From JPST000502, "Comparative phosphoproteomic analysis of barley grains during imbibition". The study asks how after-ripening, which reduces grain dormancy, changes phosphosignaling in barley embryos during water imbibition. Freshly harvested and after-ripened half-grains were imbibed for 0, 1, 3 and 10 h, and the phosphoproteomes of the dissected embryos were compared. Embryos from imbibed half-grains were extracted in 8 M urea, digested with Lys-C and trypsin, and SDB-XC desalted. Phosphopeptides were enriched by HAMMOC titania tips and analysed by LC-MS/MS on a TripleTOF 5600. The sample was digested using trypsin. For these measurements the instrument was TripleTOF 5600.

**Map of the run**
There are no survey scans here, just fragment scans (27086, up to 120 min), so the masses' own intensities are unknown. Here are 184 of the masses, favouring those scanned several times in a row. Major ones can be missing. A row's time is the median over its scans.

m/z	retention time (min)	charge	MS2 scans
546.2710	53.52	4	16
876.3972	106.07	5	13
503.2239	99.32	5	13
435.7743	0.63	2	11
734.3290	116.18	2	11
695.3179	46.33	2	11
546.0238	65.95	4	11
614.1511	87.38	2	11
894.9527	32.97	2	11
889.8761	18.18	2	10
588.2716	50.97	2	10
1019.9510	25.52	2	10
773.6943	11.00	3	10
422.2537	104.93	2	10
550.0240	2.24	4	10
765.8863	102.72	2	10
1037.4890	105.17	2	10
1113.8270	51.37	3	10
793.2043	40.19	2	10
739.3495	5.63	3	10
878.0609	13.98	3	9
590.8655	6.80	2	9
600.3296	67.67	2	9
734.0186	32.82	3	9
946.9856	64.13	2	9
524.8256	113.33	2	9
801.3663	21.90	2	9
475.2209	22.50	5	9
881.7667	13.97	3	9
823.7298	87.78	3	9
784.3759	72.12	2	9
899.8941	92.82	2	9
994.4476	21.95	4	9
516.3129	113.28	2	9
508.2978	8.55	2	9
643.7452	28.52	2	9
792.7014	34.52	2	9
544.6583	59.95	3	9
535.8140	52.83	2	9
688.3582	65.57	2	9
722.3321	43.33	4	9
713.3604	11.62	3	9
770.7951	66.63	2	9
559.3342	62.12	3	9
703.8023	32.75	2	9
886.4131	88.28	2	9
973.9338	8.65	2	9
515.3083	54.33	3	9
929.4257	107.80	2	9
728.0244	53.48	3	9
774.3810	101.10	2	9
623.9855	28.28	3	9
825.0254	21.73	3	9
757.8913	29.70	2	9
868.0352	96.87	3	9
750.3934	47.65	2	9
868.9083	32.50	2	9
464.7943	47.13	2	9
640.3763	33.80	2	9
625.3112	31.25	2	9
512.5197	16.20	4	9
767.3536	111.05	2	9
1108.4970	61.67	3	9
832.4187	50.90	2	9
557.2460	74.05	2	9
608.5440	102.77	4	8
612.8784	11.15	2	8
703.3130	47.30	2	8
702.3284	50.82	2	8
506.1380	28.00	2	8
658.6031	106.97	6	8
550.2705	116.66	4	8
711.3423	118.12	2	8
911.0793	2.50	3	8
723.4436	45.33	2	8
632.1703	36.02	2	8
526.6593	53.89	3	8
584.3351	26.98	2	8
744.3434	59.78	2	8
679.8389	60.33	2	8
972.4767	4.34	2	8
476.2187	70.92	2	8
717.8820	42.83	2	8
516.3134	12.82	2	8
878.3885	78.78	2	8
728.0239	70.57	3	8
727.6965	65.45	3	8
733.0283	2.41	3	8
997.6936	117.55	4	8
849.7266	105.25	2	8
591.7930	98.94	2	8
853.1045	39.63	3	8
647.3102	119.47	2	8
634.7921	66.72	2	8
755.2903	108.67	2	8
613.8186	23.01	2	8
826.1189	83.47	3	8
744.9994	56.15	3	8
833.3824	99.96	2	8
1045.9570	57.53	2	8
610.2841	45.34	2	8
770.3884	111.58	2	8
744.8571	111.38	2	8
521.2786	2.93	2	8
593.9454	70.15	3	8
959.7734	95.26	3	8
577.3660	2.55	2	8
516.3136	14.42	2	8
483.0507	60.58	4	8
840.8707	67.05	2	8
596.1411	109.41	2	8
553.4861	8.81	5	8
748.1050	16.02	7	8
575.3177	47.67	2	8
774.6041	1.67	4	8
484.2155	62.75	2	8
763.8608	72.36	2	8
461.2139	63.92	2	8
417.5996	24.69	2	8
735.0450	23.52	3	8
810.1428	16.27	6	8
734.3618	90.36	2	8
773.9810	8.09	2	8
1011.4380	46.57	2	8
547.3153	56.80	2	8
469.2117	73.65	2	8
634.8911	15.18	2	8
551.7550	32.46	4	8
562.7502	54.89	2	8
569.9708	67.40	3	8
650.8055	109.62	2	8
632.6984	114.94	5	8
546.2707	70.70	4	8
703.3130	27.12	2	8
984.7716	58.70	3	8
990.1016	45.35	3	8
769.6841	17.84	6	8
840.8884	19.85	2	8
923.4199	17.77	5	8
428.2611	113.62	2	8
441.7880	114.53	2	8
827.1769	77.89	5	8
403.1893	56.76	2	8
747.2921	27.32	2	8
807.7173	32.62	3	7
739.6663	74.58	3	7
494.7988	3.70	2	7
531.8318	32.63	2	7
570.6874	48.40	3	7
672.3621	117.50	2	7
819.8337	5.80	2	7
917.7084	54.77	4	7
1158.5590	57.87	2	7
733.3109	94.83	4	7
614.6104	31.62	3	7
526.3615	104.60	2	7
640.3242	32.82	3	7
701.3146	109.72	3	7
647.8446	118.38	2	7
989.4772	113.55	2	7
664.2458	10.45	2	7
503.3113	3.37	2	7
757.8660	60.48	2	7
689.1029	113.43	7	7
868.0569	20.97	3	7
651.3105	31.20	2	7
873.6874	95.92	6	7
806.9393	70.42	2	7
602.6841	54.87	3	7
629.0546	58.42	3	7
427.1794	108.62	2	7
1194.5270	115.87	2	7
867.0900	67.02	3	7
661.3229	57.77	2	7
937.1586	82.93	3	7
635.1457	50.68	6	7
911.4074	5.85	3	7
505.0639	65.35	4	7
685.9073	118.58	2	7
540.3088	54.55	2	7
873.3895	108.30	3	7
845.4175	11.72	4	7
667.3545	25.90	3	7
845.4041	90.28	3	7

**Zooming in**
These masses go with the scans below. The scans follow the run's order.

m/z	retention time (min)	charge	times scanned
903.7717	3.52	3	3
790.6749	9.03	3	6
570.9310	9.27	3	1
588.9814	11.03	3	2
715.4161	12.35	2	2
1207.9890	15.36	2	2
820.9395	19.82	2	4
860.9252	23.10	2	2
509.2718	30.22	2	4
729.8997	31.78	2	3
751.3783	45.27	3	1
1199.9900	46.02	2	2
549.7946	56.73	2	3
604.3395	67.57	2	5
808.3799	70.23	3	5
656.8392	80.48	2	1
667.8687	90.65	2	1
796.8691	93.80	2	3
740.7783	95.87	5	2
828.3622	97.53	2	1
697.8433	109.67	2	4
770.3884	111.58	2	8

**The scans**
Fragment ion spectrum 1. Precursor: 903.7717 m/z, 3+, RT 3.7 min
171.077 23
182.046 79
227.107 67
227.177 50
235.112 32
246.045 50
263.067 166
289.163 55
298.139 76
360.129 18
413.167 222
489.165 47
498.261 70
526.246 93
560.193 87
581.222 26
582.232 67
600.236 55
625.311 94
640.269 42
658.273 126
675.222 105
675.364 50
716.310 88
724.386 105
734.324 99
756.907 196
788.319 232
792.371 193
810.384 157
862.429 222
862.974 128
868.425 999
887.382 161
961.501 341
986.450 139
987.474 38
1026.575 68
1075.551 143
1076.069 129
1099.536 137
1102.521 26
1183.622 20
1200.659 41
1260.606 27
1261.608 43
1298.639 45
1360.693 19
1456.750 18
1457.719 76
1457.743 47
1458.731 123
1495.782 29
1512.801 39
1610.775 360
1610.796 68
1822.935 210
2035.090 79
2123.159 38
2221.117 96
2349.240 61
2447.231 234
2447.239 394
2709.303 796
Interpreted peaks: y2 +NR 289.163, y8 1102.521, y10 +PV 1298.639, y14 1610.775, y15 2+ +L 862.429, y16 +V 1822.935, y17 2+ +V 961.501, y18 +I 2035.090, y19 2+ +D 1075.551, y20 +A 2221.117, y22 +PE 2447.231, b2 +DM[+15.9949] 263.067, b3 +P 360.129, b4 +E 489.165, b5 +A 560.193, b6 +D 675.222, b7 +I 788.319, b8 +V 887.382, b9 +V 986.450, b10 +L 1099.536, y5-H3PO4 675.364, y10-H3PO4 1200.659, y14-H3PO4 1512.801, y14-H3PO4 2+ 756.907, y16-H3PO4 2+ 862.974, y19-H3PO4 2+ 1026.575, y20-H3PO4 2123.159, y22-H3PO4 2349.240, precursor 2709.303, internal PEA 298.139, internal PEAD 413.167
Candidate sequences:
#1 DM[+15.9949]PEADIVVLPAGSPVTLDFRT[+79.9663]NR (highly likely, 85%)
#2 DM[+15.9949]PEADIVVLPAGSPVT[+79.9663]LDFRTNR (less likely, 10%)
Too few site-determining ions to place the modification firmly.

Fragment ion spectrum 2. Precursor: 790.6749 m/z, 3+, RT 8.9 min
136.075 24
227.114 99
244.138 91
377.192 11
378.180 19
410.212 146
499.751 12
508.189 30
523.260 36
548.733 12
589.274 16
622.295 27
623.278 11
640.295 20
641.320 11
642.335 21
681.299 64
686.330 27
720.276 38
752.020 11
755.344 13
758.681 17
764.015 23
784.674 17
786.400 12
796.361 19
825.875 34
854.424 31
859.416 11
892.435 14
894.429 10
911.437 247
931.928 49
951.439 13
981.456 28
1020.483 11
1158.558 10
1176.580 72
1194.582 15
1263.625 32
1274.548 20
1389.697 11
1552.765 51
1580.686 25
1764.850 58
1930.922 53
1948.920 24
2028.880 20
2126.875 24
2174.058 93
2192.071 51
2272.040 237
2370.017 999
Interpreted peaks: y5 523.260, y6 +Y 686.330, y8 +PQ 911.437, y11 +PVS[+79.9663] 1274.548, y14 2+ +YGR 825.875, y16 2+ +PD 931.928, y18 +PS[+79.9663] 2126.875, b2 +SR 244.138, b4 +PS[+79.9663] 508.189, b6 +PD 720.276, b9 2+ +YGR 548.733, y3-H2O 377.192, y3-NH3 378.180, y11-H3PO4 1176.580, y13-H3PO4 1389.697, y14-H3PO4 1552.765, y16-H3PO4 1764.850, y18-H3PO4 2028.880, b2-NH3 227.114, b4-H3PO4 410.212, b6-H3PO4 622.295, b9-H3PO4 2+ 499.751, b11-H3PO4 1194.582, b12-H3PO4 2+ 681.299, precursor-H2O 3+ 784.674, precursor 2370.017, internal PDYGR 589.274, immonium Y 136.075
Candidate sequences:
#1 SRPS[+79.9663]PDYGRPVS[+79.9663]PQYGAYGR (highly likely, 90%)

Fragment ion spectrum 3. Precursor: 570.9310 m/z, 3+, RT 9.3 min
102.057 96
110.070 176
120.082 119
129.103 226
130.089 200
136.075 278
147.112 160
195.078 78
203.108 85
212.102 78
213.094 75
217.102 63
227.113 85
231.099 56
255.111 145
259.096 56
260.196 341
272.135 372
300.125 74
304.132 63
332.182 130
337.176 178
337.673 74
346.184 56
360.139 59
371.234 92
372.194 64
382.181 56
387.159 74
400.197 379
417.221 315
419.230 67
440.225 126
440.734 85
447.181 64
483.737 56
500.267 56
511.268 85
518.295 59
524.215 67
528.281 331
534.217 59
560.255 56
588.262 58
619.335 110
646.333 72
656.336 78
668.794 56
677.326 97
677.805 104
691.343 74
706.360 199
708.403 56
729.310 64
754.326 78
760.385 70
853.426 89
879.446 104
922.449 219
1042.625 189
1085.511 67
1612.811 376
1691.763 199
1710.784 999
Interpreted peaks: y1 +K 147.112, y2 +L 260.196, y5 +TEE 619.335, y6 +S 706.360, y7 +F 853.426, b2 +RD 272.135, b3 +Q 400.197, b4 +K 528.281, b5 +Y 691.343, b5 2+ 346.184, y1-H2O 129.103, y3-H2O 371.234, y4-H2O 500.267, y8-H3PO4 922.449, y9-H3PO4 1085.511, b2-NH3 255.111, b3-H2O 382.181, b4-NH3 511.268, b5-H2O 2+ 337.176, b5-NH3 2+ 337.673, b6-H3PO4 760.385, a3 372.194, internal TE 231.099, internal TEE 360.139, immonium F 120.082, immonium Y 136.075
Candidate sequences:
#1 RDQKYS[+79.9663]FSTEELK (almost certain, 98%)

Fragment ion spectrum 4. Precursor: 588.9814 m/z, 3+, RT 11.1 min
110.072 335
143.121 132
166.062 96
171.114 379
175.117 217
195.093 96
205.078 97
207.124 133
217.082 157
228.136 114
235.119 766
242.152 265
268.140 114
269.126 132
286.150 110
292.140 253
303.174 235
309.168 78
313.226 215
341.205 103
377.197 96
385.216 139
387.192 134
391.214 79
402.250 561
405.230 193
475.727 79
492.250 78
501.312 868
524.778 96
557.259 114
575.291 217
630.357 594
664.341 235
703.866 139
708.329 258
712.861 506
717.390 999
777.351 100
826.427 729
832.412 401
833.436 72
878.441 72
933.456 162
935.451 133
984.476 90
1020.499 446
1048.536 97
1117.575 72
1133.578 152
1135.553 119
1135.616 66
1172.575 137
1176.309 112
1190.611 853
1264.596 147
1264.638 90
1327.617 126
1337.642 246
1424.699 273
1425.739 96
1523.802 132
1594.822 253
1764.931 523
Interpreted peaks: y1 +R 175.117, y2 +Q 303.174, y3 +V 402.250, y4 +V 501.312, y5 +E 630.357, y6 +S 717.390, y7 +D 832.412, y8 +T 933.456, y9 +S 1020.499, y10 +L 1133.578, y11 +G 1190.611, y12 2+ +H 664.341, y13 +P 1424.699, y13 2+ 712.861, y14 +V 1523.802, y15 +A 1594.822, y16 2+ +G 826.427, b2 +LG 171.114, b3 +A 242.152, b11 1048.536, b11 2+ 524.778, b12 +S 1135.553, b13 +E 1264.596, y2-NH3 286.150, y3-NH3 385.216, y11-H2O 1172.575, y13-H2O 2+ 703.866, b12-H2O 1117.575, precursor 1764.931, internal PH-CO 207.124, internal TD 217.082, internal VQ 228.136, internal PH 235.119, internal PHG 292.140, immonium H 110.072
Candidate sequences:
#1 LGAVPHGLSTDSEVVQR (almost certain, 99%)

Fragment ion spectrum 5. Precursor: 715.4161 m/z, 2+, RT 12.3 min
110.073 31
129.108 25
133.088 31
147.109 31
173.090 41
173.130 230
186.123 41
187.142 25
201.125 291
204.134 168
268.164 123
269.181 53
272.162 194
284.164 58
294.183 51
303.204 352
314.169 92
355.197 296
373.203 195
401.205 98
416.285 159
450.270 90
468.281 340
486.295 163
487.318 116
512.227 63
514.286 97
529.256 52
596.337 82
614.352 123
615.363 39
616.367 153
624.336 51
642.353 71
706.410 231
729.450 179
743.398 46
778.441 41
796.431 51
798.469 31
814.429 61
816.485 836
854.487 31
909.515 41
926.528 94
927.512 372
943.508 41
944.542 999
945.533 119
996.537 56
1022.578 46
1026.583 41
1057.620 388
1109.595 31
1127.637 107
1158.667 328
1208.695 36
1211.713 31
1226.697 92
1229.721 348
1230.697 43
Interpreted peaks: y2 +GK 204.134, y3 +V 303.204, y4 +I 416.285, y5 +A 487.318, y6 +E 616.367, y7 +L 729.450, y8 +S 816.485, y9 +Q 944.542, y10 +L 1057.620, y11 +T 1158.667, y12 +A 1229.721, y12 2+ 615.363, b2 +SL 201.125, b3 +A 272.162, b4 +T 373.203, b5 +L 486.295, b6 +Q 614.352, b9 +SLE 943.508, b11 +AI 1127.637, b12 +V 1226.697, y2-H2O 186.123, y8-H2O 798.469, y9-H2O 926.528, y9-NH3 927.512, y12-H2O 1211.713, b4-H2O 355.197, b5-H2O 468.281, b6-H2O 596.337, b10-H2O 996.537, b12-H2O 1208.695, a2 173.130, precursor-H2O 2+ 706.410, internal AT 173.090, internal LEA 314.169, internal SLEA 401.205
Candidate sequences:
#1 SLATLQSLEAIVGK (almost certain, 99%)

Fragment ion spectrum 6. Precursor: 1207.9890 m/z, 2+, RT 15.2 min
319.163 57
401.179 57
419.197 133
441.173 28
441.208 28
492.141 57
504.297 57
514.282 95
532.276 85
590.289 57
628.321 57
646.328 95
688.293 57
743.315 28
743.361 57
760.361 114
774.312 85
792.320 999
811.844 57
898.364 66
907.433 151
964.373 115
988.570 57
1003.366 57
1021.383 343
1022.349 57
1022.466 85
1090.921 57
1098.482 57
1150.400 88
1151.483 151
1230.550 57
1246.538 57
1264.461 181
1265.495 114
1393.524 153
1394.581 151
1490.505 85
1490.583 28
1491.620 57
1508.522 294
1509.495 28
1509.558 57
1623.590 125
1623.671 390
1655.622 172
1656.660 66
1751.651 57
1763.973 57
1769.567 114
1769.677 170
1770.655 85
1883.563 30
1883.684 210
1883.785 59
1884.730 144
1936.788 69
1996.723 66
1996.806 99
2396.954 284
Interpreted peaks: y3 +DGK 319.163, y7 792.320, y9 +GD 964.373, y10 +G 1021.383, y13 +GGE 1264.461, y14 +E 1393.524, y15 +D 1508.522, y16 +F 1655.622, y17 +N 1769.677, y18 +N 1883.684, y19 +L 1996.806, b4 419.197, b5 +L 532.276, b6 +N 646.328, b7 +N 760.361, b8 +F 907.433, b9 +D 1022.466, b10 +E 1151.483, b13 +GGE 1394.581, b16 +GGD 1623.671, b19 +PSE 1936.788, y7-H2O 774.312, y10-H2O 1003.366, y15-H2O 1490.505, y17-H2O 1751.651, b4-H2O 401.179, b6-H2O 628.321, b15-NH3 1491.620, internal SEC[+57.0215]D 492.141
Candidate sequences:
#1 AVM[+15.9949]TLNNFDEGGEGGDPSEC[+57.0215]DGK (almost certain, 99%)

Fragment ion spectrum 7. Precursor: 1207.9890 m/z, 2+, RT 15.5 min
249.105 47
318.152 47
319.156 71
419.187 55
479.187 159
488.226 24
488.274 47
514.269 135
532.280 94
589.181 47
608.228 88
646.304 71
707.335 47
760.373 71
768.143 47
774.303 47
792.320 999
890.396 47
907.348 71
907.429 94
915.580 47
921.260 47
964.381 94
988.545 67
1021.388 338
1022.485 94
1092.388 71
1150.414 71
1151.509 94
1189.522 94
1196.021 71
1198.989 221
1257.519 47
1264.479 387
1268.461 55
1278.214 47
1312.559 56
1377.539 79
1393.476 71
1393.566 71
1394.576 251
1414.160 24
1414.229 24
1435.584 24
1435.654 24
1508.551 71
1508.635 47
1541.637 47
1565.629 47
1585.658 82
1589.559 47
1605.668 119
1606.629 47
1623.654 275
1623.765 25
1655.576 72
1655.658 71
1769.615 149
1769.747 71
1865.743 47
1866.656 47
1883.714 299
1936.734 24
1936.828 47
Same precursor as scan 6 and at about the same time. Recurring here: that scan's b16, y3, y7, y9, y10, y13, y15 and y18.
Interpreted peaks: y3 +DGK 319.156, y4 +C[+57.0215] 479.187, y5 +E 608.228, y7 +PS 792.320, y8 +D 907.348, y9 +G 964.381, y10 +G 1021.388, y11 +E 1150.414, y13 +GG 1264.479, y15 +DE 1508.551, y18 +NNF 1883.714, b3 +AVM[+15.9949] 318.152, b5 +TL 532.280, b7 +NN 760.373, b8 +F 907.429, b10 +DE 1151.509, b13 +GGE 1394.576, b15 +GG 1508.635, b16 +D 1623.654, y7-H2O 774.303, y18-NH3 1866.656, b5-H2O 514.269, b8-NH3 890.396, b13-NH3 1377.539, b16-H2O 1605.668, b16-NH3 1606.629, precursor-H2O 2+ 1198.989
Candidate sequences:
#1 AVM[+15.9949]TLNNFDEGGEGGDPSEC[+57.0215]DGK (almost certain, 99%)

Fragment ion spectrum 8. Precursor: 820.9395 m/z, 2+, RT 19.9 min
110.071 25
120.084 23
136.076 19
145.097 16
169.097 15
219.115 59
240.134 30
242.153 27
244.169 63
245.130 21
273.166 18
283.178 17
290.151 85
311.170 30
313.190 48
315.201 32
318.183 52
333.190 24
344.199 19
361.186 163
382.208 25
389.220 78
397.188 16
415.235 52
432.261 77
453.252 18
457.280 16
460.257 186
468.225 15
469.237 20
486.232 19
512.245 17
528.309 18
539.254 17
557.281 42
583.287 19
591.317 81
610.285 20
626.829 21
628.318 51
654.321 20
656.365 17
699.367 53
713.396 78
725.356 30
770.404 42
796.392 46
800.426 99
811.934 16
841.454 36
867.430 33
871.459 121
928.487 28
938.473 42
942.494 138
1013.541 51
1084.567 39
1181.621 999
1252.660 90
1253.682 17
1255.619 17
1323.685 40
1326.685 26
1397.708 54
Interpreted peaks: y2 +PK 244.169, y3 +A 315.201, y5 +AA 457.280, y6 +A 528.309, y8 +GA 656.365, y9 +G 713.396, y10 +S 800.426, y11 +A 871.459, y12 +A 942.494, y13 +A 1013.541, y14 +A 1084.567, y15 +P 1181.621, y15 2+ 591.317, y16 +A 1252.660, y16 2+ 626.829, y17 +A 1323.685, b2 +FA 219.115, b3 +V 318.183, b4 +A 389.220, b5 +A 460.257, b10 841.454, b11 +S 928.487, b16 1255.619, b17 +A 1326.685, b18 +A 1397.708, a5 432.261, precursor-H2O 2+ 811.934, internal AP 169.097, internal AAP 240.134, internal AAPA 311.170, internal PAAAA 382.208, internal PAAAAS 469.237
Candidate sequences:
#1 FAVAAPAAAASGGAAAAAPK (almost certain, 99%)

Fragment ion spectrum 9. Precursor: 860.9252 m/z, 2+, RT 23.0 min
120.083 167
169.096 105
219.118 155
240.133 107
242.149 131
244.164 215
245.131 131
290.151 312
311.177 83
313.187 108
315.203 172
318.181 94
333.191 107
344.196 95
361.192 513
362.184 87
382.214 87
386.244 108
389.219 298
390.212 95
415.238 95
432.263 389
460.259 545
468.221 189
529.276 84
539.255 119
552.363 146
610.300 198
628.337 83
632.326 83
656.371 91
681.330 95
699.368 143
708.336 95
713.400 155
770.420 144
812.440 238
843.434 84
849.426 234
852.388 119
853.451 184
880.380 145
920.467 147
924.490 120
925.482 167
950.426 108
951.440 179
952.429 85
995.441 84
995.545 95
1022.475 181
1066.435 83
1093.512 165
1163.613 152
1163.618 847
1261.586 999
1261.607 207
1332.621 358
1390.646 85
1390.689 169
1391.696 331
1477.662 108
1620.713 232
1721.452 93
Against scan 8, this peptide measures about 79.97 Da heavier. Shared peaks include scan 8's b3, b4, b5, y2, y3, y8 and y9. Shifted by that mass: scan 8's b18 to 1477.662, y10 to 880.380, y11 to 951.440, y12 to 1022.475, y13 to 1093.512.
Interpreted peaks: y2 +PK 244.164, y3 +A 315.203, y4 +A 386.244, y8 656.371, y9 +G 713.400, y10 +S[+79.9663] 880.380, y11 +A 951.440, y12 +A 1022.475, y13 +A 1093.512, y15 +PA 1261.586, y16 +A 1332.621, b3 +FAV 318.181, b4 +A 389.219, b5 +A 460.259, b7 +PA 628.337, b9 +AA 770.420, b18 1477.662, y11-H3PO4 853.451, y12-H3PO4 924.490, y13-H3PO4 995.545, y15-H3PO4 1163.618, a5 432.263, internal AP 169.096, internal AAP 240.133, internal AVA 242.149, internal AVAA 313.187, immonium F 120.083
Candidate sequences:
#1 FAVAAPAAAAS[+79.9663]GGAAAAAPK (almost certain, 99%)

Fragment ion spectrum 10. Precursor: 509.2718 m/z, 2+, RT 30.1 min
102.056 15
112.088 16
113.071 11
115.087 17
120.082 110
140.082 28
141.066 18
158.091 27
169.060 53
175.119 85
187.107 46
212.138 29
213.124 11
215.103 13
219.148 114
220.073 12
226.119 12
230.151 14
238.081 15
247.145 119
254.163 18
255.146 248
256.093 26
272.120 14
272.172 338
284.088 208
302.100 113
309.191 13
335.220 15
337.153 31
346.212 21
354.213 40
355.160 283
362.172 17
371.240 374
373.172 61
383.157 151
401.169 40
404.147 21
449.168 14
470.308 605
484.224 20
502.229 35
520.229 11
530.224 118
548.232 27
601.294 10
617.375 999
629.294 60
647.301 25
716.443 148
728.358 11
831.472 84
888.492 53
Interpreted peaks: y1 +R 175.119, y2 +P 272.172, y3 +V 371.240, y4 +V 470.308, y5 +F 617.375, y5 2+ 309.191, y6 +V 716.443, y7 +D 831.472, y8 +G 888.492, b3 +EGD 302.100, b4 +V 401.169, b5 +F 548.232, b6 +V 647.301, y1-NH3 158.091, y2-H2O 254.163, y2-NH3 255.146, y3-NH3 354.213, b2-H2O 169.060, b3-H2O 284.088, b4-H2O 383.157, b5-H2O 530.224, b6-H2O 629.294, b7-H2O 728.358, a1 102.056, a4 373.172, internal DV-CO 187.107, internal DV 215.103, internal VF-CO 219.148, internal VF 247.145, internal VFV 346.212, internal DVF 362.172, immonium R-NH3 112.088, immonium F 120.082
Candidate sequences:
#1 EGDVFVVPR (almost certain, 99%)

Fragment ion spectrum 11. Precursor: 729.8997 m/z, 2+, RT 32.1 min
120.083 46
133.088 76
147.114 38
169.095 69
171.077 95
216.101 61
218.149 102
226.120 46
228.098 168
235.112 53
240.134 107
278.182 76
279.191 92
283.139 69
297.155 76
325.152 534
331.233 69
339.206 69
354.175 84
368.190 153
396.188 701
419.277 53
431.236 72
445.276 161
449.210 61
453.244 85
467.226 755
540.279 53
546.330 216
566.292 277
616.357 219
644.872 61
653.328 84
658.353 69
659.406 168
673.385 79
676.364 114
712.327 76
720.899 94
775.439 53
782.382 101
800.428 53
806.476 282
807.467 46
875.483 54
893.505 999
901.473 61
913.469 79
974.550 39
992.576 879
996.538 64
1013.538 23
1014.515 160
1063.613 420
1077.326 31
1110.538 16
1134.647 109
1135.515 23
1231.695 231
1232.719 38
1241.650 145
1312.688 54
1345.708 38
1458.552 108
Interpreted peaks: y1 +K 147.114, y2 +A 218.149, y3 +I 331.233, y4 +N 445.276, y5 +T 546.330, y6 +L 659.406, y7 +F 806.476, y8 +S 893.505, y9 +V 992.576, y10 +A 1063.613, y11 +A 1134.647, y12 +P 1231.695, y12 2+ 616.357, y13 2+ +G 644.872, y14 2+ +G 673.385, b2 +[+42.0106]-AG 171.077, b3 +G 228.098, b4 +P 325.152, b5 +A 396.188, b6 +A 467.226, b7 +V 566.292, b8 +S 653.328, b10 +FL 913.469, b11 +T 1014.515, b13 +NI 1241.650, b14 +A 1312.688, y8-H2O 875.483, y9-H2O 974.550, b6-H2O 449.210, b9-H2O 782.382, b12-H2O 1110.538, a4 297.155, a5 368.190, precursor-H2O 2+ 720.899, internal GPA 226.120, internal PAA 240.134, internal GGPA 283.139, immonium F 120.083
Candidate sequences:
#1 [+42.0106]-AGGPAAVSFLTNIAK (almost certain, 99%)

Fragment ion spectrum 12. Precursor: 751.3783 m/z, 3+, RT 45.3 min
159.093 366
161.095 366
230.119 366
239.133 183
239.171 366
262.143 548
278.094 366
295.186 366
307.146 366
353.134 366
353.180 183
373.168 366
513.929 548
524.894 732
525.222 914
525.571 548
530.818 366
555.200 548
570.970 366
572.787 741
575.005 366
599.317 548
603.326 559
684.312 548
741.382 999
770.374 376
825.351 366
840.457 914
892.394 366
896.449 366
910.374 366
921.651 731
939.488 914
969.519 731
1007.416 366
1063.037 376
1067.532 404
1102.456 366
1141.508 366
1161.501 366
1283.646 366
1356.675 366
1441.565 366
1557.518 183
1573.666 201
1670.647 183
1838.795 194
Interpreted peaks: y2 +DK 262.143, y5 +IVE 603.326, y9 939.488, y11 +GA 1067.532, y13 +SE 1283.646, b5 599.317, b7 +AA 741.382, b8 +V 840.457, b9 +E 969.519, y3-H2O 373.168, b14-NH3 2+ 684.312
Candidate sequences:
#1 DRVLDAAVESEGAAGHAIVEDK (highly likely, 90%)

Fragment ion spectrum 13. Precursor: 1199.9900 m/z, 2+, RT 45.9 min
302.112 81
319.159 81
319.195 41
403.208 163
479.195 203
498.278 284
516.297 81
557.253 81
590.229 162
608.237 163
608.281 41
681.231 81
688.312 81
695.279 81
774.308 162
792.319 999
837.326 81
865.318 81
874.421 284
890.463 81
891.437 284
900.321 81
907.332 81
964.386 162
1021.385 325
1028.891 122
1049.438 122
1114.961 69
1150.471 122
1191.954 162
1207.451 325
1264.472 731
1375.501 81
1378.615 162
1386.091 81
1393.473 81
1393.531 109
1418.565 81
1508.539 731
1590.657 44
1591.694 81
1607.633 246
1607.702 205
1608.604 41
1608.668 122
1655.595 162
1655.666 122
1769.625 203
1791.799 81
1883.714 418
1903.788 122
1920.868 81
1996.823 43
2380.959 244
Compared with scan 6, this peptide measures about 16.00 Da lighter. The peaks in common include that scan's y7, y9, y10, y13, y14, y15, y16 and y18. Shifted by that mass: that scan's b4 to 403.208, b8 to 891.437.
Interpreted peaks: y3 +DGK 319.159, y4 +C[+57.0215] 479.195, y5 +E 608.237, y6 +S 695.279, y7 +P 792.319, y8 +D 907.332, y9 +G 964.386, y10 +G 1021.385, y12 +GE 1207.451, y13 +G 1264.472, y14 +E 1393.531, y15 +D 1508.539, y16 +F 1655.595, y17 +N 1769.625, y18 +N 1883.714, y20 2+ +TL 1049.438, y21 2+ +M 1114.961, b4 403.208, b8 891.437, b13 1378.615, b16 +GGD 1607.633, y5-H2O 590.229, y7-H2O 774.308, y14-H2O 1375.501, b5-H2O 498.278, b8-NH3 874.421, b14-NH3 1418.565, b16-NH3 1590.657, b19-NH3 1903.788
Candidate sequences:
#1 AVMTLNNFDEGGEGGDPSEC[+57.0215]DGK (almost certain, 99%)

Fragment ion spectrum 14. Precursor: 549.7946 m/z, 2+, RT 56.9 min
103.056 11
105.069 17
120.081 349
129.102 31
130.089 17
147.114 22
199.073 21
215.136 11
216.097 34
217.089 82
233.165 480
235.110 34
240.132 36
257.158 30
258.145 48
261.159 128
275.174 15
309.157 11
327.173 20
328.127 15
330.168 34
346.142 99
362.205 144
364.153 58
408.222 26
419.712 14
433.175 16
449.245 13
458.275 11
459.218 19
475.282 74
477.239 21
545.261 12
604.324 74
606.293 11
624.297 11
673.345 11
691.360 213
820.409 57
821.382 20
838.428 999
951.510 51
Interpreted peaks: y1 +K 147.114, y2 +Q 275.174, y3 +S 362.205, y4 +I 475.282, y5 +E 604.324, y6 +S 691.360, y7 +F 838.428, y7 2+ 419.712, y8 +I 951.510, b2 +FI 261.159, b3 +F 408.222, b5 +SE 624.297, y1-H2O 129.102, y2-H2O 257.158, y2-NH3 258.145, y6-H2O 673.345, y7-H2O 820.409, b5-H2O 606.293, a2 233.165, internal SQ 216.097, immonium F 120.081
Candidate sequences:
#1 FIFSEISQK (almost certain, 99%)

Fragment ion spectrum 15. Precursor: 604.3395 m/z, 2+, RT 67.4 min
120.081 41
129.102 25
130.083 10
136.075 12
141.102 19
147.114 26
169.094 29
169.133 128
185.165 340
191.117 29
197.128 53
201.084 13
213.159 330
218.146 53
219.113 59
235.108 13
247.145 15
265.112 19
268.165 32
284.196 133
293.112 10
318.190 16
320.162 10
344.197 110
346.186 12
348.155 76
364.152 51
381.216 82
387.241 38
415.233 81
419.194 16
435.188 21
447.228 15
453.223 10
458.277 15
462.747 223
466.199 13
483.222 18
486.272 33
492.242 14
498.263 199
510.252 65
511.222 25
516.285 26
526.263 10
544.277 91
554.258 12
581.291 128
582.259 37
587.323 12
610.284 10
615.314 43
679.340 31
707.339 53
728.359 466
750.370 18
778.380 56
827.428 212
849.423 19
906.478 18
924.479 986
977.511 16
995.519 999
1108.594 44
Interpreted peaks: y1 +K 147.114, y2 +A 218.146, y3 +Y 381.216, y4 +E 510.252, y5 +A 581.291, y6 +F 728.359, y7 +V 827.428, y8 +P 924.479, y8 2+ 462.747, y9 +A 995.519, y9 2+ 498.263, y10 +I 1108.594, b2 +VI 213.159, b3 +A 284.196, y1-H2O 129.102, y4-H2O 492.242, y8-H2O 906.478, y9-H2O 977.511, a2 185.165, internal PV-CO 169.133, internal FA-CO 191.117, internal PV 197.128, internal FA 219.113, internal YA 235.108, internal VF 247.145, internal APV 268.165, internal EY 293.112, internal PVF 344.197, internal FAE 348.155, internal AEY 364.152, internal APVF 415.233, internal AEYA 435.188, internal PVFAE 544.277, internal PVFAEY 707.339, immonium F 120.081, immonium Y 136.075
Candidate sequences:
#1 VIAPVFAEYAK (almost certain, 99%)

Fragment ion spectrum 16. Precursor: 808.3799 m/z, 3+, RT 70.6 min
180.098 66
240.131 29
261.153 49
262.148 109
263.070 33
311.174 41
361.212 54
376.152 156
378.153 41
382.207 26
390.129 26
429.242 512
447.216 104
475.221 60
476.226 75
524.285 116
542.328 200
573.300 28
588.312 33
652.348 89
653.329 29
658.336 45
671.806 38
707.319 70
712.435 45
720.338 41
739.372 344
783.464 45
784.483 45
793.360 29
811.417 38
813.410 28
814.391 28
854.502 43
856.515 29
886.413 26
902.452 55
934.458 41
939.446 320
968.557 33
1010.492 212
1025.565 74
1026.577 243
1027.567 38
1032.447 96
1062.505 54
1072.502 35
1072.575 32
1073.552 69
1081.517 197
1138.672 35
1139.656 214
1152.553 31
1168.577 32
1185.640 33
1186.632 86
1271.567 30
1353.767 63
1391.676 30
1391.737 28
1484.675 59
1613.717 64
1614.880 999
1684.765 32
Interpreted peaks: y2 +SR 262.148, y3 +V 361.212, y4 +Y 524.285, y5 +Q 652.348, y6 +S 739.372, y8 +EA 939.446, y9 +A 1010.492, y10 +A 1081.517, y11 +A 1152.553, y14 +PAA 1391.676, b9 1032.447, b12 +PAA 1271.567, b13 2+ +A 671.806, b14 2+ +A 707.319, b15 +A 1484.675, b16 +E 1613.717, b17 +A 1684.765, b18 2+ +S 886.413, b9-H3PO4 934.458, b14-H3PO4 2+ 658.336, b21-H2O 2+ 1072.502, internal PAAAA 382.207
Candidate sequences:
#1 LTSES[+79.9663]PTHVPAAAAAEASQYVSR (more likely than not, 75%)
#2 LTS[+79.9663]ESPTHVPAAAAAEASQYVSR (less likely, 10%)
#3 LTSESPT[+79.9663]HVPAAAAAEASQYVSR (less likely, 5%)
#4 LT[+79.9663]SESPTHVPAAAAAEASQYVSR (less likely, 5%)
Too few site-determining ions to place the modification firmly.
Probably co-isolated: LM[+15.9949]DVLGNAAAVLPANK/2 at m/z 806.94, with b3 376.152, y4 429.242, b4 475.221, y5 542.328, y7 712.435, y9 854.502, y10 968.557, y11 1025.565

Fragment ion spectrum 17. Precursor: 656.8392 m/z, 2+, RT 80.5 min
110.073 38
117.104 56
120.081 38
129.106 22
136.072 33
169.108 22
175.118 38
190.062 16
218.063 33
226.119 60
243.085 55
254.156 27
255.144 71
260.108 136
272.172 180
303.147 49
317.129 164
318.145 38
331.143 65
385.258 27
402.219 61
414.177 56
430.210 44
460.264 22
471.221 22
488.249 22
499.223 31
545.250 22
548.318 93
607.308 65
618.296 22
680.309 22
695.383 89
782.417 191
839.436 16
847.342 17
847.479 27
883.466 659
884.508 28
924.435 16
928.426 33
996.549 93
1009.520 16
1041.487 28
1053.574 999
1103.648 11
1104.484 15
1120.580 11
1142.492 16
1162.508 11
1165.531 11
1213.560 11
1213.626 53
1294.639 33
Interpreted peaks: y1 +R 175.118, y2 +P 272.172, y3 +I 385.258, y4 +Y 548.318, y5 +F 695.383, y6 +S 782.417, y7 +T 883.466, y8 +I 996.549, y9 +G 1053.574, y10 +C[+57.0215] 1213.626, y10 2+ 607.308, b2 +VC[+57.0215] 260.108, b3 +G 317.129, b4 +I 430.210, b6 +TS 618.296, b8 +FY 928.426, b9 +I 1041.487, y2-NH3 255.144, a4 402.219, internal C[+57.0215]GI 331.143, internal TSFY 499.223, immonium F 120.081
Candidate sequences:
#1 VC[+57.0215]GITSFYIPR (almost certain, 99%)

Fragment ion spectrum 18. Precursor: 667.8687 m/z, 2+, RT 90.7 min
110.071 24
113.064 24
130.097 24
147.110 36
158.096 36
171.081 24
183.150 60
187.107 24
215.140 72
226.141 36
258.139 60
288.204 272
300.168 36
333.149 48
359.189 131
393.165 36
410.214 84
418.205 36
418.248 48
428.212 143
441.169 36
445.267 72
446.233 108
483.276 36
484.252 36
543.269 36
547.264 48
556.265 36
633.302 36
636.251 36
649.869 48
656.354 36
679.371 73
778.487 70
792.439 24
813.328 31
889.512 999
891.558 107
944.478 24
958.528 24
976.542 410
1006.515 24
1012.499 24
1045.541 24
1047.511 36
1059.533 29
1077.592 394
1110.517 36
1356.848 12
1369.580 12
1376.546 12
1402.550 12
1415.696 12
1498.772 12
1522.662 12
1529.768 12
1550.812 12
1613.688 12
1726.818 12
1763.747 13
Interpreted peaks: y2 +LR 288.204, y5 +YLD 679.371, y7 +PI 889.512, y7 2+ 445.267, y8 +S 976.542, y9 +T 1077.592, b4 359.189, b5 +S 446.233, b6 +P 543.269, b7 +I 656.354, y8-H2O 958.528, b5-H2O 428.212, internal IT 215.140
Candidate sequences:
#1 SGITSPIYLDLR (almost certain, 99%)

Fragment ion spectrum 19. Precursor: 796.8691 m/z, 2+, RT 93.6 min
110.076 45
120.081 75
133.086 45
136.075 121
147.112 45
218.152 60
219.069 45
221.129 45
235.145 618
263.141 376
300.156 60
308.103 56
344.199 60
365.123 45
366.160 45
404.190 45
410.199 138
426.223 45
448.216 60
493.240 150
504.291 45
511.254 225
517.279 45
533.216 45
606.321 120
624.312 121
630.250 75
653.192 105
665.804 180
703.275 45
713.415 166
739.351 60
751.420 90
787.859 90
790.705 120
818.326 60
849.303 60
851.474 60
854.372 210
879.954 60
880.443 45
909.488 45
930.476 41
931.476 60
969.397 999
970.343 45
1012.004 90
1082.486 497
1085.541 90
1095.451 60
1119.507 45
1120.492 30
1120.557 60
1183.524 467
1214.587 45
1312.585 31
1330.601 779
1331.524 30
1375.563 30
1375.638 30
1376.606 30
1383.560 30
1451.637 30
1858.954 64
Interpreted peaks: y1 +K 147.112, y2 +A 218.152, y5 +C[+57.0215]FV 624.312, y6 +D 739.351, y7 +D 854.372, y8 +D 969.397, y9 +I 1082.486, y10 +T 1183.524, y11 +F 1330.601, y11 2+ 665.804, b2 +YV 263.141, b3 +F 410.199, b4 +T 511.254, b11 1375.563, y11-H2O 1312.585, b4-H2O 493.240, b5-H2O 606.321, a2 235.145, precursor-H2O 2+ 787.859, immonium F 120.081, immonium Y 136.075
Candidate sequences:
#1 YVFTIDDDC[+57.0215]FVAK (almost certain, 99%)

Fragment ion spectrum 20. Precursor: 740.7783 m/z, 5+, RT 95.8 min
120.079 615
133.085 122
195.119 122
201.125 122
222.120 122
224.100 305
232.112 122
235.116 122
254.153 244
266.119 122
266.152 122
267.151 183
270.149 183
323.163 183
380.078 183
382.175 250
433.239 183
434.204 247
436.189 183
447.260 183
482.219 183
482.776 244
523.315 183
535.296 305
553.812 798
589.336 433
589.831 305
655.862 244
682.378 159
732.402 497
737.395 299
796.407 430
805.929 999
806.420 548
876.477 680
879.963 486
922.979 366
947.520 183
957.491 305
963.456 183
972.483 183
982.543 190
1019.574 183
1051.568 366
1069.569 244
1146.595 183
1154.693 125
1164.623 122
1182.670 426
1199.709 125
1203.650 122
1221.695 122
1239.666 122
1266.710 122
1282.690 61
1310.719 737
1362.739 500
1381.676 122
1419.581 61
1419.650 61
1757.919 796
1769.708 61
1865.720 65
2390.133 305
Interpreted peaks: y7 3+ 266.152, y8 2+ +P 447.260, y9 2+ +A 482.776, y11 2+ +AA 553.812, y12 2+ +A 589.336, y14 +NA 1362.739, y15 2+ +T 732.402, y16 2+ +F 805.929, y17 +F 1757.919, y19 2+ +GV 957.491, y23 2390.133, b3 +APT 270.149, b10 982.543, b11 +S 1069.569, b11 2+ 535.296, b12 +L 1182.670, b13 +Q 1310.719, b13 2+ 655.862, y8-NH3 876.477, y9-NH3 947.520, y23-H3PO4 2+ 1146.595, b11-H2O 1051.568, b16-H3PO4 2+ 796.407, b19-H3PO4 2+ 922.979, b19-NH3 2+ 963.456, internal SL 201.125, internal FTNA 434.204, immonium F 120.079
Candidate sequences:
#1 APTPRPPPPASLQPDS[+79.9663]PGVFFTNAAAAAPLGSAHRR (highly likely, 90%)

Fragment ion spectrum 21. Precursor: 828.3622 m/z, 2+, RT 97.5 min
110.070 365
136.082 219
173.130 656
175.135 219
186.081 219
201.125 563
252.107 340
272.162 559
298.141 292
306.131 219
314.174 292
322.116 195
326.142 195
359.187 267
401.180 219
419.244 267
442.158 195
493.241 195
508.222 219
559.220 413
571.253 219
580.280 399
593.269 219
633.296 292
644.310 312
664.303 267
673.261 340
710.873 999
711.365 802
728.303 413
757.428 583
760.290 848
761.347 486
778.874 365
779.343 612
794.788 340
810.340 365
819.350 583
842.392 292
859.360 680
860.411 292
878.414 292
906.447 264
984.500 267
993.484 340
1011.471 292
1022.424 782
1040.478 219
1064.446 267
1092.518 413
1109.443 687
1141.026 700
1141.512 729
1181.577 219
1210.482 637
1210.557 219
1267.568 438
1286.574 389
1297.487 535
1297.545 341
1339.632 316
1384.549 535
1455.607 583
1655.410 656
Interpreted peaks: y5 559.220, y6 +N 673.261, y7 +S 760.290, y8 +V 859.360, y9 +Y 1022.424, y10 +S 1109.443, y11 +T 1210.482, y12 +S 1297.545, y13 +S 1384.549, y14 +A 1455.607, y14 2+ 728.303, b2 +SI 201.125, b3 +A 272.162, b4 +S 359.187, y10-H3PO4 1011.471, y13-H3PO4 1286.574, b8-H2O 779.343, b9-H2O 878.414, a2 173.130, precursor-H2O 2+ 819.350
Candidate sequences:
#1 SIASSTSYVSNSSS[+79.9663]AK (about even, 60%)
#2 SIASSTSYVSNSS[+79.9663]SAK (less likely, 25%)
#3 SIASSTSYVSNS[+79.9663]SSAK (less likely, 10%)
Too few site-determining ions to place the modification firmly.

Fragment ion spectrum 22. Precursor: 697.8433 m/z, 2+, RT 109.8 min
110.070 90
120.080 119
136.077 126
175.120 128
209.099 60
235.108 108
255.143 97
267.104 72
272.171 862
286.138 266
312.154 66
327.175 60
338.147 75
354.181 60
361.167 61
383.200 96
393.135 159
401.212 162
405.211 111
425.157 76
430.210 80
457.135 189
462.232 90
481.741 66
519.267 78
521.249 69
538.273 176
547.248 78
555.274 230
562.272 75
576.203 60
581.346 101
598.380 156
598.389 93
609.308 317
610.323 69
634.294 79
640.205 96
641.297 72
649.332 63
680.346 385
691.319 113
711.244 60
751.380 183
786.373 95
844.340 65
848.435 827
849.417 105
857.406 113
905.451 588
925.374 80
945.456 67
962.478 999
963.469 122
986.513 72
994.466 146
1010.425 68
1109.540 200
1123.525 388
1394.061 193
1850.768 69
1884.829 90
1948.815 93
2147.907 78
Interpreted peaks: y1 +R 175.120, y2 +P 272.171, y3 +E 401.212, y4 +H 538.273, y5 +A 609.308, y6 +A 680.346, y7 +A 751.380, y8 +P 848.435, y9 +G 905.451, y10 +G 962.478, y10 2+ 481.741, y11 +F 1109.540, y11 2+ 555.274, y13 2+ +GD 641.297, b3 +LGD 286.138, b6 +FGG 547.248, b9 +PAA 786.373, b10 +A 857.406, b11 +H 994.466, b12 +E 1123.525, y2-NH3 255.143, y3-H2O 383.200, y4-NH3 521.249, y10-NH3 945.456, immonium H 110.070, immonium F 120.080
Candidate sequences:
#1 LGDFGGPAAAHEPR (almost certain, 99%)

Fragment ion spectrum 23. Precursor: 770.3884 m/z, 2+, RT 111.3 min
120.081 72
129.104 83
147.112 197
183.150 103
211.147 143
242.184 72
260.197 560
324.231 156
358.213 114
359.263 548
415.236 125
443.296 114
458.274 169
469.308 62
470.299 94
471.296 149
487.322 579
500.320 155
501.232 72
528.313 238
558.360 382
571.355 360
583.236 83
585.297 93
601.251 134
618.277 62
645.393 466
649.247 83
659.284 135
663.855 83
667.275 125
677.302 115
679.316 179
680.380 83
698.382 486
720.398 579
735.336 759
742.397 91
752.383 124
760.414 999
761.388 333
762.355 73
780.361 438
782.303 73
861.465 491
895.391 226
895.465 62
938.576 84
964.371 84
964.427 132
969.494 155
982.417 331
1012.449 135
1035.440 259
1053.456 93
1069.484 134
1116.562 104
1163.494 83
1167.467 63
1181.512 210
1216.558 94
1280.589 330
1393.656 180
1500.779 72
Interpreted peaks: y1 +K 147.112, y2 +L 260.197, y3 +V 359.263, y4 +Q 487.322, y5 +A 558.360, y6 +S 645.393, y7 +D 760.414, y8 +T 861.465, y9 +C[+47.9847] 1012.449, y10 +G 1069.484, y11 +F 1216.558, b2 +PL 211.147, b3 +L 324.231, b4 +F 471.296, b5 +G 528.313, b6 +C[+47.9847] 679.316, b7 +T 780.361, b8 +D 895.391, b9 +S 982.417, b10 +A 1053.456, b11 +Q 1181.512, b12 +V 1280.589, b13 +L 1393.656, y2-H2O 242.184, y4-NH3 470.299, y7-H2O 742.397, b7-H2O 762.355, b10-H2O 1035.440, b11-H2O 1163.494, a2 183.150, a5 500.320, precursor-H2O 2+ 761.388, immonium F 120.081
Candidate sequences:
#1 PLLFGC[+47.9847]TDSAQVLK (about even, 40%)
#2 LPLFGC[+47.9847]TDSAQVLK (less likely, 35%)
Two adjacent residues could be the other way round.

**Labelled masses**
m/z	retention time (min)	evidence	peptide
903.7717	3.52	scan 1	DM[+15.9949]PEADIVVLPAGSPVTLDFRT[+79.9663]NR (site uncertain)
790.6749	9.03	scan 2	SRPS[+79.9663]PDYGRPVS[+79.9663]PQYGAYGR
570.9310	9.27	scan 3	RDQKYS[+79.9663]FSTEELK
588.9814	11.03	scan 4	LGAVPHGLSTDSEVVQR
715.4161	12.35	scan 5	SLATLQSLEAIVGK
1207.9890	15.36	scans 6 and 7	AVM[+15.9949]TLNNFDEGGEGGDPSEC[+57.0215]DGK
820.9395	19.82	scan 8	FAVAAPAAAASGGAAAAAPK
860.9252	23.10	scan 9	FAVAAPAAAAS[+79.9663]GGAAAAAPK
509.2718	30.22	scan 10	EGDVFVVPR
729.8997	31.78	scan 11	[+42.0106]-AGGPAAVSFLTNIAK
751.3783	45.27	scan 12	DRVLDAAVESEGAAGHAIVEDK
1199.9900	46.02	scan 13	AVMTLNNFDEGGEGGDPSEC[+57.0215]DGK
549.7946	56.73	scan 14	FIFSEISQK
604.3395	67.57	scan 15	VIAPVFAEYAK
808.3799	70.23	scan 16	LTSES[+79.9663]PTHVPAAAAAEASQYVSR (site uncertain)
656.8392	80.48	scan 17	VC[+57.0215]GITSFYIPR
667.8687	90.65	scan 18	SGITSPIYLDLR
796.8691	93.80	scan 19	YVFTIDDDC[+57.0215]FVAK
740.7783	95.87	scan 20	APTPRPPPPASLQPDS[+79.9663]PGVFFTNAAAAAPLGSAHRR
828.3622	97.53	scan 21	SIASSTSYVSNSSS[+79.9663]AK (site uncertain)
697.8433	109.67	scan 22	LGDFGGPAAAHEPR
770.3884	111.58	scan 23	PLLFGC[+47.9847]TDSAQVLK (only a guess)